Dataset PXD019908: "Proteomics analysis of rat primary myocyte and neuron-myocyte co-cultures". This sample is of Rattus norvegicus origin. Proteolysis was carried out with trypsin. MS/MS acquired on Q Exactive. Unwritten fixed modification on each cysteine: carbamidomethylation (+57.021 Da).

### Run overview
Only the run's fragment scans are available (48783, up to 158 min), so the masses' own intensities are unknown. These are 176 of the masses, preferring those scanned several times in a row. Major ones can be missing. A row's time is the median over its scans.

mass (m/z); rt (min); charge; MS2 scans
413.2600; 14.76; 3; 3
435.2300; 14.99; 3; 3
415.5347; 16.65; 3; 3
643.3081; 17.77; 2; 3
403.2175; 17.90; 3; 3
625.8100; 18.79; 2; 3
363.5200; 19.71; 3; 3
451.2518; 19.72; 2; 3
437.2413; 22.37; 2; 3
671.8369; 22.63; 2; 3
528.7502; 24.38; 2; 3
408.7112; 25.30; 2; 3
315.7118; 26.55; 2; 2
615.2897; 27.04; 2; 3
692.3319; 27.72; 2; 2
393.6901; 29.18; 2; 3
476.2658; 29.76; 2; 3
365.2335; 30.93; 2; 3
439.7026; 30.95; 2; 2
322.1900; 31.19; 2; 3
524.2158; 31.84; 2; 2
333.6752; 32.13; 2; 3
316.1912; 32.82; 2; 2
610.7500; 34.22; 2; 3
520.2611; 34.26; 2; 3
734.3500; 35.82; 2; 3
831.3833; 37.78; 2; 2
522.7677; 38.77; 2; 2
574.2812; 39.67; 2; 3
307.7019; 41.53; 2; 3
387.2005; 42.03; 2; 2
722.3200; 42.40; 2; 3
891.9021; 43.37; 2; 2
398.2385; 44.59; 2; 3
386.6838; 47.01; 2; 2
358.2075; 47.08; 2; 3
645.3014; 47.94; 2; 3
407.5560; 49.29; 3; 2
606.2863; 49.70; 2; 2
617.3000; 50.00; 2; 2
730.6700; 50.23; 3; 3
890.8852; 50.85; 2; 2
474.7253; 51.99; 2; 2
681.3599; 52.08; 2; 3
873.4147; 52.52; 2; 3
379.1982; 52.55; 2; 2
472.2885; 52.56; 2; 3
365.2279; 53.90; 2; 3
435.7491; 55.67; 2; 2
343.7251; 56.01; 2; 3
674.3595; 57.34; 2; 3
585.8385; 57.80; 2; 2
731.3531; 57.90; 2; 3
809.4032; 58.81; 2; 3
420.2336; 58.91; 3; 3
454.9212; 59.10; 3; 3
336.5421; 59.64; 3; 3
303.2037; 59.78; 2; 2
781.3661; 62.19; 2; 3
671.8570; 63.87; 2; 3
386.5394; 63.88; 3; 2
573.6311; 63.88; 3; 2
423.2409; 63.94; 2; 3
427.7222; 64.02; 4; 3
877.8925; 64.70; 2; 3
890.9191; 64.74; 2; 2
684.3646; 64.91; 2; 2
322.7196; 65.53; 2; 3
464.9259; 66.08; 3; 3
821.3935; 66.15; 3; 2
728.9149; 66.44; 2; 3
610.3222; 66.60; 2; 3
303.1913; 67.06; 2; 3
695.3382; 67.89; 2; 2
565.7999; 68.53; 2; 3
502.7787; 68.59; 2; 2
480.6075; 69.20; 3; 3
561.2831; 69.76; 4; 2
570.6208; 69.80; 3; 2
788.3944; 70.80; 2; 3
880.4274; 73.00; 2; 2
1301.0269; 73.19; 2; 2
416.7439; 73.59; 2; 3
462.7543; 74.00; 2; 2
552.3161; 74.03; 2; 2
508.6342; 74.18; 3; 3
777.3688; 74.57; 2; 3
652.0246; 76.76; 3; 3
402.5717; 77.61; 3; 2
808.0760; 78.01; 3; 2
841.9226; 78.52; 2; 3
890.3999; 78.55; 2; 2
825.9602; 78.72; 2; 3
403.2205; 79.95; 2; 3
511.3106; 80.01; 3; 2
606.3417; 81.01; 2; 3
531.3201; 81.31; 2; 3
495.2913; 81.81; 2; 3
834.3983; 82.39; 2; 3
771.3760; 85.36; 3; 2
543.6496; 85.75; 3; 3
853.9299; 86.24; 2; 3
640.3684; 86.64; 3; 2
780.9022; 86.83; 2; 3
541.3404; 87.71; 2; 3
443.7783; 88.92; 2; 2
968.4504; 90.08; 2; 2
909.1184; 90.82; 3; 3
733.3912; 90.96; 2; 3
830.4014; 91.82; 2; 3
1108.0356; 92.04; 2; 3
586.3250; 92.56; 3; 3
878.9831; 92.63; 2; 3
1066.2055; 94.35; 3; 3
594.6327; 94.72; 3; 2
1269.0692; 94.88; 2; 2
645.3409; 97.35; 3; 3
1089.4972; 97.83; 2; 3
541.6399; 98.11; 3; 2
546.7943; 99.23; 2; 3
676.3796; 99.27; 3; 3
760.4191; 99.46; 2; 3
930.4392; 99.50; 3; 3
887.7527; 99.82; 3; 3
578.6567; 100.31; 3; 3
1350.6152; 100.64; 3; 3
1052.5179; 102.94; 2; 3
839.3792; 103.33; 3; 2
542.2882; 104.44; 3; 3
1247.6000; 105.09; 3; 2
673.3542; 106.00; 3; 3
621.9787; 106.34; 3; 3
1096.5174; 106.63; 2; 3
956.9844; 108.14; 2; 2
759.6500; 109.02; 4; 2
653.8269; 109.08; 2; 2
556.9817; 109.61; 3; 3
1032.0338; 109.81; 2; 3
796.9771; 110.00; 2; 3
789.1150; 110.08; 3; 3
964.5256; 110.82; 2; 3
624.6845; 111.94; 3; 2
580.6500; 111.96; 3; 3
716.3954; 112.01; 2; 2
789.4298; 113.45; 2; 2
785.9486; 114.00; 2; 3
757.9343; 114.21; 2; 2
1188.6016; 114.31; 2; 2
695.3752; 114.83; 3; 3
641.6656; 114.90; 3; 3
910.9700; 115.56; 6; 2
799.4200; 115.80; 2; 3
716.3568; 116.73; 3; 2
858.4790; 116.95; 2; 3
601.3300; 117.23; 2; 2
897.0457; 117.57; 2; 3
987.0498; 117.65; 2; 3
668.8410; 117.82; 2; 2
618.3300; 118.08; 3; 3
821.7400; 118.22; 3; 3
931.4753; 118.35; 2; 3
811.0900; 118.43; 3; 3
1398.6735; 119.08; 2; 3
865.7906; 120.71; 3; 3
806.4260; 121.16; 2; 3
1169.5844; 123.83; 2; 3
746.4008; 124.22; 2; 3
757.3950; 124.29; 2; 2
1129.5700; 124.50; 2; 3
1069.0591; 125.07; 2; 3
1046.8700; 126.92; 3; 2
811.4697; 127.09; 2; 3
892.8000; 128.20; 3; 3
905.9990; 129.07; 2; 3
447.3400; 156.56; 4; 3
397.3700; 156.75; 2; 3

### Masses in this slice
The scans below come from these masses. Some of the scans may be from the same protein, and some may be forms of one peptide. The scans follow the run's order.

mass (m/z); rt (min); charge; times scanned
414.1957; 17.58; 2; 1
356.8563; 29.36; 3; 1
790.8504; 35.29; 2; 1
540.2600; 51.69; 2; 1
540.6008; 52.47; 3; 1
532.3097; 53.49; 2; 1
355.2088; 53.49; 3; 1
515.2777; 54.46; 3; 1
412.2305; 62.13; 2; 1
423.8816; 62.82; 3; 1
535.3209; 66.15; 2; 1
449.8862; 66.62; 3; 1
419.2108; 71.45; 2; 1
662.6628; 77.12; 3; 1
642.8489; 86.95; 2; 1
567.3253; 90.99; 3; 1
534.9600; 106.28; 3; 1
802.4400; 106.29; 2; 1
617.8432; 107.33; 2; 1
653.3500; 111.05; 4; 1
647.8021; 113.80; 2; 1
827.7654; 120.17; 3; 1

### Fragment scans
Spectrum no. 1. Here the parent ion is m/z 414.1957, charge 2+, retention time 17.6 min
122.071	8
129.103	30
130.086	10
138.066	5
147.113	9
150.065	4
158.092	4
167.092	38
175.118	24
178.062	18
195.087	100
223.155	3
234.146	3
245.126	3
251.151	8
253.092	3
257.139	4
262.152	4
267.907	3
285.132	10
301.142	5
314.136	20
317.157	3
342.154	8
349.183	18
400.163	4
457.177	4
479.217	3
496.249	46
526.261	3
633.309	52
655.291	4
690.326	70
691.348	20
Peak assignments: 175.118 = y1, 262.152 = y2, 349.183 = y3, 496.249 = y4, 633.309 = y5, 317.157 = y5²⁺, 690.326 = y6, 195.087 = b2, 479.217 = b4, 158.092 = y1-NH3, 245.126 = y2-NH3, 314.136 = b3-H2O, 167.092 = a2, 257.139 = int HF-CO, 285.132 = int HF, 342.154 = int GHF
First choice: HGHFSSR
Confidence: fairly high, 90%
Other contenders: none
Source protein: Unconventional myosin-Id (Myo1d, Q63357)

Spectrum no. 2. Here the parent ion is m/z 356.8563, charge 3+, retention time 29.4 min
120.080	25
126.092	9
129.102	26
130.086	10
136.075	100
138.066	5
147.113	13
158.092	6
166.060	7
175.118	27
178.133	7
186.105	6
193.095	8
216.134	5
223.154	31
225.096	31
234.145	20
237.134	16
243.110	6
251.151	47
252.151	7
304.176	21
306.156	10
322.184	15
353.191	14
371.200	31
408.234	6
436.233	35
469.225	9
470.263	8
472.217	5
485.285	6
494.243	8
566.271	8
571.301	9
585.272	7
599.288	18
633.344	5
Peak assignments: 147.113 = y1, 234.145 = y2, 371.200 = y3, 186.105 = y3²⁺, 470.263 = y4, 633.344 = y5, 251.151 = b2, 322.184 = b3, 436.233 = b4, 599.288 = b5, 129.102 = y1-H2O, 130.086 = y1-NH3, 216.134 = y2-H2O, 353.191 = y3-H2O, 304.176 = b3-H2O, 223.154 = a2, 408.234 = a4, 571.301 = a5, 225.096 = int HS, 237.134 = int VH, 136.075 = imm(Y)
First choice: HLANYVHSK
Confidence: high, 99%
Other contenders: none
Source protein: Alpha-galactosidase (Gla, A6IVG1)

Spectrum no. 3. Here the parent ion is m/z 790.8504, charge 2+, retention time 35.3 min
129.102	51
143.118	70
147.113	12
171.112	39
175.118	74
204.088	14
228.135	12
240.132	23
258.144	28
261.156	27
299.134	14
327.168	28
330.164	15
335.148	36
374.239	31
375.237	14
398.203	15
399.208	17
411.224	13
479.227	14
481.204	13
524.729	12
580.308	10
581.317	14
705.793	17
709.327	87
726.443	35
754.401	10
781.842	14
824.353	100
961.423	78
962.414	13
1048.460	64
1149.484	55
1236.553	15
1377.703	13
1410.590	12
Peak assignments: 175.118 = y1, 375.237 = y3, 709.327 = y6, 824.353 = y7, 961.423 = y8, 481.204 = y8²⁺, 1048.460 = y9, 524.729 = y9²⁺, 1149.484 = y10, 1410.590 = y13, 705.793 = y13²⁺, 171.112 = b2, 258.144 = b3, 240.132 = b3-H2O, 327.168 = b4-H2O, 143.118 = a2, 781.842 = p-H2O²⁺
First choice: GLSSSTSHDSSCSLR
Confidence: high, 99%
Other contenders: none
Source protein: Sad1 and UNC84 domain containing 1 (Sun1, A0A8I6A5F2)

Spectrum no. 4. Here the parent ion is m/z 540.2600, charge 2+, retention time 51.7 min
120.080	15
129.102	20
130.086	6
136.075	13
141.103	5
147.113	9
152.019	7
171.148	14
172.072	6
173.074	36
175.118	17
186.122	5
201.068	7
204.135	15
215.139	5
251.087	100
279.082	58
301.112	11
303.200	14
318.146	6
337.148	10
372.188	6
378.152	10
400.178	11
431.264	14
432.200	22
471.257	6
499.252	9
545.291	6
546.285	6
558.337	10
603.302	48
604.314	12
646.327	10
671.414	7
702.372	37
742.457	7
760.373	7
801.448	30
Peak assignments: 175.118 = y1, 432.200 = y3, 545.291 = y4, 646.327 = y5, 760.373 = y6, 172.072 = b2, 120.080 = imm(F)
First choice: GNFNTLPCR as its M+1 isotope
Confidence: fairly high, 90%
Other contenders: none
Source protein: Translocation associated membrane protein 2 (Tram2, A0ABK0LU55)

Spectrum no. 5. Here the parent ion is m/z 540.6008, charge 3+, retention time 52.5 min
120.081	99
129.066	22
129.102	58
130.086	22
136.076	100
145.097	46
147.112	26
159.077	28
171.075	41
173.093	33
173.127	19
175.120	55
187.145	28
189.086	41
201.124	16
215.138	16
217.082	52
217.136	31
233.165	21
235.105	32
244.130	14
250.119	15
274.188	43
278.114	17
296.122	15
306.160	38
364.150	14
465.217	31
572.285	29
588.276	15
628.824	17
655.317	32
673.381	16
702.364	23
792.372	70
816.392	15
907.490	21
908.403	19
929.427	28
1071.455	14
Peak assignments: 175.120 = y1, 274.188 = y2, 655.317 = y5, 792.372 = y6, 929.427 = y7, 465.217 = y7²⁺, 572.285 = y9²⁺, 628.824 = y10²⁺, 702.364 = y11²⁺, 217.082 = b2, 364.150 = b3, 189.086 = a2, 187.145 = int LT-CO, 215.138 = int LT, 120.081 = imm(F)
First choice: TDFLTLHHDHEVR
Confidence: high, 99%
Other contenders: none
Source protein: Sad1 and UNC84 domain containing 1 (Sun1, A0A8I6A5F2)

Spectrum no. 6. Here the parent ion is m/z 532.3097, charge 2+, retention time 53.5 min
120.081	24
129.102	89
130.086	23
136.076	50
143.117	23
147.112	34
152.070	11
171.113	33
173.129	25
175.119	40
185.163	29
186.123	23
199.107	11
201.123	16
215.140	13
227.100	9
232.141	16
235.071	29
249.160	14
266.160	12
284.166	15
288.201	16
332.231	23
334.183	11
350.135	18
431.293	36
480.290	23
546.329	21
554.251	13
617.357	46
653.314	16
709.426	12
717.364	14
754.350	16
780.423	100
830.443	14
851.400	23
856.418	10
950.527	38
Peak assignments: 147.112 = y1, 332.231 = y3, 431.293 = y4, 546.329 = y5, 617.357 = y6, 780.423 = y7, 950.527 = y9, 171.113 = b2, 129.102 = y1-H2O, 130.086 = y1-NH3, 143.117 = a2, 186.123 = int GK, 350.135 = int YAD, 136.076 = imm(Y)
First choice: LGIYADVGKK
Confidence: high, 99%
Other contenders: none
Source protein: Alpha-galactosidase (Gla, A6IVG1)

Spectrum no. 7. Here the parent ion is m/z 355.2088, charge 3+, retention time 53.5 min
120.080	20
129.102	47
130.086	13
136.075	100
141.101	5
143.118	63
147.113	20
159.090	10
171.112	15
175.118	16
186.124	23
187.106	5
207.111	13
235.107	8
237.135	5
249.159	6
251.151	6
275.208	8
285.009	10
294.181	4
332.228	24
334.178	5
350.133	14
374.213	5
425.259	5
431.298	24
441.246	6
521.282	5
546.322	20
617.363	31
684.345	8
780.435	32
Same neutral mass as scan 6, at another charge and at about the same time. Recurring here: scan 6's b2, y1, y3, y4, y5, y6 and y7.
Peak assignments: 147.113 = y1, 275.208 = y2, 332.228 = y3, 431.298 = y4, 546.322 = y5, 617.363 = y6, 780.435 = y7, 171.112 = b2, 129.102 = y1-H2O, 130.086 = y1-NH3, 143.118 = a2, 186.124 = int GK, 207.111 = int YA-CO, 235.107 = int YA, 334.178 = int GIY, 350.133 = int YAD, 136.075 = imm(Y)
First choice: LGIYADVGKK
Confidence: high, 99%
Other contenders: none
Source protein: Alpha-galactosidase (Gla, A6IVG1)

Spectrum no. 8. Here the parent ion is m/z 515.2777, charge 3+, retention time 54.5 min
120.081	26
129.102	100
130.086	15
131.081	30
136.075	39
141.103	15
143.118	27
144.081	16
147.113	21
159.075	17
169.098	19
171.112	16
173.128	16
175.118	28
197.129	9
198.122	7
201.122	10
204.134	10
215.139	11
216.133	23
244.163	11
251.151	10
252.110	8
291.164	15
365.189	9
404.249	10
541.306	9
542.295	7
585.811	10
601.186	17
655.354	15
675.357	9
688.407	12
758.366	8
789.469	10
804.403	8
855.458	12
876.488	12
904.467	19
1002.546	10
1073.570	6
Peak assignments: 147.113 = y1, 204.134 = y2, 291.164 = y3, 404.249 = y4, 541.306 = y5, 655.354 = y6, 855.458 = y8, 1002.546 = y9, 1073.570 = y10, 585.811 = y11²⁺, 159.075 = b2, 542.295 = b6, 129.102 = y1-H2O, 130.086 = y1-NH3, 131.081 = a2, 120.081 = imm(F)
First choice: SASKPAFSINHLSGK
Confidence: high, 99%
Other contenders: none
Source protein: Sad1 and UNC84 domain containing 1 (Sun1, A0A8I6A5F2)

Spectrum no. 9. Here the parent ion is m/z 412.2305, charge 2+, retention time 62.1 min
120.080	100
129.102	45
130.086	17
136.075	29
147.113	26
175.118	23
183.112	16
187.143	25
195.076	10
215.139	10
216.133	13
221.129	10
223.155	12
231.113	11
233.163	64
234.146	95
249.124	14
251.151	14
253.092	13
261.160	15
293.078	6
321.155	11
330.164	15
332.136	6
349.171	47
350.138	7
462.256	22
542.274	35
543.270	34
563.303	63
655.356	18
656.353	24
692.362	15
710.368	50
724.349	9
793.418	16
Peak assignments: 147.113 = y1, 234.146 = y2, 563.303 = y5, 710.368 = y6, 261.160 = b2, 129.102 = y1-H2O, 130.086 = y1-NH3, 216.133 = y2-H2O, 692.362 = y6-H2O, 233.163 = a2, 187.143 = int IT-CO, 215.139 = int IT, 330.164 = int DIT, 120.080 = imm(F)
First choice: IFDITSK
Confidence: fairly high, 90%
Other contenders: none
Source protein: Vacuolar protein sorting-associated protein 41 homolog (Vps41, A0A8I5ZWM9)

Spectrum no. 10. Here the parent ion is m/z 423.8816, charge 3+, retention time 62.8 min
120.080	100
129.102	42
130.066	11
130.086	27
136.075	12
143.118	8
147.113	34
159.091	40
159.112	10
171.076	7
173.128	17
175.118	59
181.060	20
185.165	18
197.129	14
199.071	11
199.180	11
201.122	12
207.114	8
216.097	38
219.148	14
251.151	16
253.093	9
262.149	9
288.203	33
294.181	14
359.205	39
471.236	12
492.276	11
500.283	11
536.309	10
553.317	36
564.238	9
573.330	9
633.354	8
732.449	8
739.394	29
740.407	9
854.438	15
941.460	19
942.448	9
Peak assignments: 175.118 = y1, 288.203 = y2, 553.317 = y4, 739.394 = y5, 854.438 = y6, 941.460 = y7, 471.236 = y7²⁺, 216.097 = b2, 199.071 = b2-NH3, 159.091 = imm(W)
First choice: SQLSDWQHLR
Confidence: high, 99%
Other contenders: none
Source protein: Sad1 and UNC84 domain containing 1 (Sun1, A0A8I6A5F2)

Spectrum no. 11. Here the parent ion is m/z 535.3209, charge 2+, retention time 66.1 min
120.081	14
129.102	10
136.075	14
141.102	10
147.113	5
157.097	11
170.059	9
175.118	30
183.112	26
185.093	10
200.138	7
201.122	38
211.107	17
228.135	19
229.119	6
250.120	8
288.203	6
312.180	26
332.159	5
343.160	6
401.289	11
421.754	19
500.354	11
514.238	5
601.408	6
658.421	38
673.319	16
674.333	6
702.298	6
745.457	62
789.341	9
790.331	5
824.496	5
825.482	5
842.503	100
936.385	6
Peak assignments: 175.118 = y1, 288.203 = y2, 401.289 = y3, 500.354 = y4, 601.408 = y5, 658.421 = y6, 745.457 = y7, 842.503 = y8, 421.754 = y8²⁺, 228.135 = b2, 824.496 = y8-H2O, 825.482 = y8-NH3, 211.107 = b2-NH3, 200.138 = a2, 157.097 = int PS-CO, 183.112 = int TV-H2O, 185.093 = int PS, 201.122 = int TV, 343.160 = int PSGT
First choice: INPSGTVLLR
Confidence: high, 99%
Other contenders: none
Source protein: Alpha-galactosidase (Gla, A6IVG1)

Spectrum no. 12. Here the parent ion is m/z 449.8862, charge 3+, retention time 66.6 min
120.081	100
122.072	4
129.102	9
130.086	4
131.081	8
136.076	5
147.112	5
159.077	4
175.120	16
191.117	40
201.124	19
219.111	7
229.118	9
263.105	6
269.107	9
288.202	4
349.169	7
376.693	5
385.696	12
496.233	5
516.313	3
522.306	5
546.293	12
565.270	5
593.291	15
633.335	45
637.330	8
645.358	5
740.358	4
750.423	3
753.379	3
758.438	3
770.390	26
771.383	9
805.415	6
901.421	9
Peak assignments: 175.120 = y1, 288.202 = y2, 546.293 = y5, 633.335 = y6, 770.390 = y7, 385.696 = y7²⁺, 901.421 = y8, 565.270 = y10²⁺, 219.111 = b2, 376.693 = y7-H2O²⁺, 191.117 = a2, 201.124 = int SI, 229.118 = int DL, 269.107 = int MH, 120.081 = imm(F)
First choice: AFDLMHSGNSIR
Confidence: high, 99%
Other contenders: none
Source protein: Alcohol dehydrogenase class-3 (Adh5, P12711)
Likely also present: SAFPFSDK/2 at m/z 449.72, with 147.112 = y1, 349.169 = y3, 496.233 = y4, 593.291 = y5, 740.358 = y6

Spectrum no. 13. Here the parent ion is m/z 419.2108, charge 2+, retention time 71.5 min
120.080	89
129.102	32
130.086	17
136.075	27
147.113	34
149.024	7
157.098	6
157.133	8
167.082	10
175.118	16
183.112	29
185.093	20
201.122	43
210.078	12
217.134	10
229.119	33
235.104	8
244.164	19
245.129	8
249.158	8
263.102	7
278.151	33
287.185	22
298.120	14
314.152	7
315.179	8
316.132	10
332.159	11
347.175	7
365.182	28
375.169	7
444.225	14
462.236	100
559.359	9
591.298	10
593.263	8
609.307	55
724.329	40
Peak assignments: 147.113 = y1, 278.151 = y2, 365.182 = y3, 462.236 = y4, 609.307 = y5, 724.329 = y6, 229.119 = b2, 129.102 = y1-H2O, 130.086 = y1-NH3, 347.175 = y3-H2O, 444.225 = y4-H2O, 591.298 = y5-H2O, 201.122 = a2, 157.098 = int PS-CO, 167.082 = int PS-H2O, 185.093 = int PS, 217.134 = int FP-CO, 235.104 = int DF-CO, 245.129 = int FP, 263.102 = int DF, 298.120 = int PSM-H2O, 316.132 = int PSM, 332.159 = int FPS, 120.080 = imm(F)
First choice: LDFPSMK
Confidence: high, 99%
Other contenders: none
Source protein: Lactoylglutathione lyase (Glo1, Q6P7Q4)

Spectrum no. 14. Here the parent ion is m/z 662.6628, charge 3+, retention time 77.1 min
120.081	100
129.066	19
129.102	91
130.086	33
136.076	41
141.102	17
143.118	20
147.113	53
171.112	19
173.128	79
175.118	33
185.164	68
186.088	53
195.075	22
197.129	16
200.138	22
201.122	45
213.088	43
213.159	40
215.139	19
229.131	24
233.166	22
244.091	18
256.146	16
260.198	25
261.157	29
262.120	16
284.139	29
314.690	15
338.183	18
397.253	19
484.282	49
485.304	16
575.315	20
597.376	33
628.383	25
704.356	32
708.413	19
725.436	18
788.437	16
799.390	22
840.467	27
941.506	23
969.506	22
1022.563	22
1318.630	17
Peak assignments: 147.113 = y1, 261.157 = y3, 575.315 = y6, 704.356 = y7, 1318.630 = y13, 129.066 = b2, 186.088 = b3, 129.102 = y1-H2O, 130.086 = y1-NH3
First choice: AGGAPWKPMESAVESNIGGK
Confidence: fairly high, 90%
Other contenders: none
Source protein: Solute carrier family 38 member 10 (Slc38a10, E9PT23)

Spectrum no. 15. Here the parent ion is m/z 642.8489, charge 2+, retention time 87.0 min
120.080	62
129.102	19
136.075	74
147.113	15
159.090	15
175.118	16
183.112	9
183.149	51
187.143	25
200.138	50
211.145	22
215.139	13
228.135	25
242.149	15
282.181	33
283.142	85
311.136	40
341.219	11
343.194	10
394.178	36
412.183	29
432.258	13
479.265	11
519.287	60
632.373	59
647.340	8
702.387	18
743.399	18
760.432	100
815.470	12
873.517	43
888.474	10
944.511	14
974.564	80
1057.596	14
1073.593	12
Peak assignments: 175.118 = y1, 432.258 = y4, 519.287 = y5, 632.373 = y6, 760.432 = y7, 873.517 = y8, 974.564 = y9, 311.136 = b2, 412.183 = b3, 743.399 = y7-NH3, 479.265 = y9-NH3²⁺, 394.178 = b3-H2O, 283.142 = a2, 187.143 = int TI-CO, 215.139 = int TI, 242.149 = int IQ, 120.080 = imm(F), 136.075 = imm(Y)
First choice: FYTIQISSLGR
Confidence: high, 99%
Other contenders: none
Source protein: Alpha-galactosidase (Gla, A6IVG1)

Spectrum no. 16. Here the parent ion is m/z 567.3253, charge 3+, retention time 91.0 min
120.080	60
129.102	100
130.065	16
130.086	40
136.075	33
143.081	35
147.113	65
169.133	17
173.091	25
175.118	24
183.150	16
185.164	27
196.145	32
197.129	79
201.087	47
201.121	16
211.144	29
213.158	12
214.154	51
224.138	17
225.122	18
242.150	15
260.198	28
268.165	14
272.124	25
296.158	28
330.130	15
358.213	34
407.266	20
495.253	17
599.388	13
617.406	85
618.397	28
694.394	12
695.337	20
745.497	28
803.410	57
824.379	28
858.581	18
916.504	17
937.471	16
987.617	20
Peak assignments: 147.113 = y1, 260.198 = y2, 407.266 = y3, 617.406 = y5, 745.497 = y6, 858.581 = y7, 987.617 = y8, 694.394 = y12²⁺, 242.150 = b2, 129.102 = y1-H2O, 130.086 = y1-NH3, 224.138 = b2-H2O, 225.122 = b2-NH3, 296.158 = b3-NH3, 495.253 = b5-H2O, 695.337 = b7-H2O, 824.379 = b8-H2O, 937.471 = b9-H2O, 214.154 = a2, 143.081 = int AA, 173.091 = int AE-CO, 183.150 = int PL-CO, 201.087 = int AE, 211.144 = int PL, 272.124 = int AAE, 330.130 = int EAE, 358.213 = int PLF, 120.080 = imm(F)
First choice: QLAAEAEELKPLFLK
Confidence: high, 99%
Other contenders: none
Source protein: Sterol O-acyltransferase 1 (Soat1, O70536)

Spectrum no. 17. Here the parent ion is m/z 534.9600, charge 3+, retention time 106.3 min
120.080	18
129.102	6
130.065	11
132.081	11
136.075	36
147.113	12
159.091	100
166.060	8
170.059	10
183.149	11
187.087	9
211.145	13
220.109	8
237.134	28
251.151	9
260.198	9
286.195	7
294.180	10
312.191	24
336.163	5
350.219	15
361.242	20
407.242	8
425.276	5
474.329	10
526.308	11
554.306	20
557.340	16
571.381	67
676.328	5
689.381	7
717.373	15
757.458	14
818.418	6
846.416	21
Peak assignments: 147.113 = y1, 260.198 = y2, 361.242 = y3, 474.329 = y4, 571.381 = y5, 286.195 = y5²⁺, 757.458 = y6, 237.134 = b2, 350.219 = b3, 407.242 = b4, 554.306 = b5, 717.373 = b6, 846.416 = b7, 129.102 = y1-H2O, 689.381 = a6, 818.418 = a7, 183.149 = int PL-CO, 211.145 = int PL, 251.151 = int HL, 294.180 = int PLT-H2O, 312.191 = int PLT, 425.276 = int PLTL, 120.080 = imm(F), 136.075 = imm(Y), 159.091 = imm(W)
First choice: VHLGFYEWPLTLK
Confidence: high, 99%
Other contenders: none
Source protein: Alpha-galactosidase (Gla, A6IVG1)

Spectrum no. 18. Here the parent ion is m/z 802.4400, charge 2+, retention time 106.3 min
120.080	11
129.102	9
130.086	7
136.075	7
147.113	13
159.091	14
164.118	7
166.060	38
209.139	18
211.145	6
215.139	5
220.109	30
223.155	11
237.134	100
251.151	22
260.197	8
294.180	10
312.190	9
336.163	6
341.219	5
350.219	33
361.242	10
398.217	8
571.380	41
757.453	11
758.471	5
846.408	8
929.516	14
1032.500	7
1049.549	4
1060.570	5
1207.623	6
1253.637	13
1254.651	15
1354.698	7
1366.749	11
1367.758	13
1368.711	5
Peak assignments: 147.113 = y1, 260.197 = y2, 361.242 = y3, 571.380 = y5, 757.453 = y6, 1049.549 = y8, 1253.637 = y10, 1366.749 = y11, 237.134 = b2, 350.219 = b3, 846.408 = b7, 1032.500 = b8, 129.102 = y1-H2O, 130.086 = y1-NH3, 209.139 = a2, 211.145 = int PL, 215.139 = int LT, 223.155 = int HL-CO, 251.151 = int HL, 294.180 = int PLT-H2O, 312.190 = int PLT, 120.080 = imm(F), 136.075 = imm(Y), 159.091 = imm(W), 1254.651 = y10 M+1, 1367.758 = y11 M+1
First choice: VHLGFYEWPLTLK as its M+1 isotope
Confidence: high, 99%
Other contenders: none
Source protein: Alpha-galactosidase (Gla, A6IVG1)

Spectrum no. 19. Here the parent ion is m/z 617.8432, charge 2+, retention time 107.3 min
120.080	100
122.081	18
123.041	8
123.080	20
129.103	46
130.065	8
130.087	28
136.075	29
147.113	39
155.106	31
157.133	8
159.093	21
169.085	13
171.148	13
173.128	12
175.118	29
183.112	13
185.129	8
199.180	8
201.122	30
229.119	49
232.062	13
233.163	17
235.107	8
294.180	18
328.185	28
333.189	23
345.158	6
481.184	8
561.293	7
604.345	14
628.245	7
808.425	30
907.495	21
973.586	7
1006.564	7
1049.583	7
Peak assignments: 147.113 = y1, 333.189 = y2, 604.345 = y5, 808.425 = y7, 907.495 = y8, 1006.564 = y9, 561.293 = y10²⁺, 229.119 = b2, 328.185 = b3, 129.103 = y1-H2O, 130.087 = y1-NH3, 201.122 = a2, 157.133 = int AL-CO, 185.129 = int AL, 235.107 = int FS, 120.080 = imm(F), 159.093 = imm(W)
First choice: IDVVGFSALWK
Confidence: high, 99%
Other contenders: none
Source protein: Peflin (Pef1, Q641Z8)

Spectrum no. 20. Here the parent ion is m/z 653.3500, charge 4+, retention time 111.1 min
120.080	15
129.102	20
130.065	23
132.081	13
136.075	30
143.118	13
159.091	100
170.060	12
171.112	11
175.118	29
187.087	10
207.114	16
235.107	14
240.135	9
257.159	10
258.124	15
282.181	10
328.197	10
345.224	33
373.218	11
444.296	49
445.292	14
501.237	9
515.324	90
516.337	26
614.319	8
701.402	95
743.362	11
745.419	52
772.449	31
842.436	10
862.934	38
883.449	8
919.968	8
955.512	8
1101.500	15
Peak assignments: 175.118 = y1, 345.224 = y3, 444.296 = y4, 515.324 = y5, 701.402 = y6, 772.449 = y7, 501.237 = b4, 614.319 = b5, 743.362 = b6, 842.436 = b7, 862.934 = b14²⁺, 257.159 = y2-NH3, 328.197 = y3-NH3, 240.135 = b2-H2O, 143.118 = int AV-CO, 171.112 = int AV, 258.124 = int AW, 159.091 = imm(W)
First choice: KENEIEVWERPLSNLAWAVAVR as its M+1 isotope
Confidence: fairly high, 95%
Other contenders: none
Source protein: Alpha-galactosidase (Gla, A6IVG1)

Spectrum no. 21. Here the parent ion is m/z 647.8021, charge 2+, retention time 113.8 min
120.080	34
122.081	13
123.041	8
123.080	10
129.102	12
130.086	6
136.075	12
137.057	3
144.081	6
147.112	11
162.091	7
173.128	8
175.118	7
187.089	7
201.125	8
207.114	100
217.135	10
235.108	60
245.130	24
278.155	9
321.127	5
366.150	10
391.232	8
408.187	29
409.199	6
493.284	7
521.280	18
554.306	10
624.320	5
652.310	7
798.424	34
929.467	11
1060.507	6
Peak assignments: 147.112 = y1, 278.155 = y2, 391.232 = y3, 554.306 = y4, 798.424 = y6, 929.467 = y7, 1060.507 = y8, 235.108 = b2, 366.150 = b3, 129.102 = y1-H2O, 130.086 = y1-NH3, 207.114 = a2, 217.135 = int PF-CO, 245.130 = int PF, 521.280 = int PFYL, 120.080 = imm(F), 136.075 = imm(Y)
First choice: SFMMPFYLMK
Confidence: high, 99%
Other contenders: none
Source protein: WW domain-binding protein 2 (Wbp2, Q8R478)

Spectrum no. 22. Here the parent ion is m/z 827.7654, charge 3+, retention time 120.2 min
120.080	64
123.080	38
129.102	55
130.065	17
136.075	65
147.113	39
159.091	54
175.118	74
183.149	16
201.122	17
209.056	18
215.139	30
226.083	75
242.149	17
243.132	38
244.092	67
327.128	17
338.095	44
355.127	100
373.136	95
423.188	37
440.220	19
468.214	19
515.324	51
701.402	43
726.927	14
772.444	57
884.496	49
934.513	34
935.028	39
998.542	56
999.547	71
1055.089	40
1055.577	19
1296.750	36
Peak assignments: 175.118 = y1, 515.324 = y5, 701.402 = y6, 772.444 = y7, 1296.750 = y12, 726.927 = y13²⁺, 884.496 = y15²⁺, 998.542 = y17²⁺, 1055.089 = y18²⁺, 244.092 = b2, 373.136 = b3, 226.083 = b2-H2O, 355.127 = b3-H2O, 468.214 = b4-H2O, 201.122 = int LS, 215.139 = int EI-CO, 242.149 = int AVA, 243.132 = int EI, 159.091 = imm(W)
First choice: ENEIEVWERPLSNLAWAVAVR
Confidence: high, 99%
Other contenders: none
Source protein: Alpha-galactosidase (Gla, A6IVG1)

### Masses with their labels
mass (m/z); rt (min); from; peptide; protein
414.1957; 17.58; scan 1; HGHFSSR; Myo1d
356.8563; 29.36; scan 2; HLANYVHSK; Gla
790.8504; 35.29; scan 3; GLSSSTSHDSSCSLR; Sun1
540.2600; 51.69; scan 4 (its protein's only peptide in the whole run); GNFNTLPCR as its M+1 isotope; Tram2 (rests on one peptide)
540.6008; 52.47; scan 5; TDFLTLHHDHEVR; Sun1
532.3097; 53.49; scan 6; LGIYADVGKK; Gla
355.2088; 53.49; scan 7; LGIYADVGKK; Gla
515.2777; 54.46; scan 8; SASKPAFSINHLSGK; Sun1
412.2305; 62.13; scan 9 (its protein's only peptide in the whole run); IFDITSK; Vps41 (rests on one peptide)
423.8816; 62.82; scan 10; SQLSDWQHLR; Sun1
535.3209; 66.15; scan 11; INPSGTVLLR; Gla
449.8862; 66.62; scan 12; AFDLMHSGNSIR; Adh5
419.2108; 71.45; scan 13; LDFPSMK; Glo1
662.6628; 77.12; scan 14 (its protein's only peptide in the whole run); AGGAPWKPMESAVESNIGGK; Slc38a10 (rests on one peptide)
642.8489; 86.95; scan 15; FYTIQISSLGR; Gla
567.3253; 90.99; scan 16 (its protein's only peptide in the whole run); QLAAEAEELKPLFLK; Soat1 (rests on one peptide)
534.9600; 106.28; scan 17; VHLGFYEWPLTLK; Gla
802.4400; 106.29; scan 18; VHLGFYEWPLTLK as its M+1 isotope; Gla
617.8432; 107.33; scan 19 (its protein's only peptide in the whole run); IDVVGFSALWK; Pef1 (rests on one peptide)
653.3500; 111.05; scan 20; KENEIEVWERPLSNLAWAVAVR as its M+1 isotope; Gla
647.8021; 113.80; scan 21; SFMMPFYLMK; Wbp2
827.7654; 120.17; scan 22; ENEIEVWERPLSNLAWAVAVR; Gla

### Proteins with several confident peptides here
- Scans 2, 6, 7, 11, 15, 17, 18, 20 and 22: 7 peptides of Alpha-galactosidase (Gla, A6IVG1). These scans cover residues 121-129, 133-142, 335-356, 366-376, 394-406 and 409-418 of its 421 residues.
- Scans 3, 5, 8 and 10: 4 peptides of Sad1 and UNC84 domain containing 1 (Sun1, A0A8I6A5F2). These scans cover residues 126-155, 588-600 and 654-663 of its 944 residues.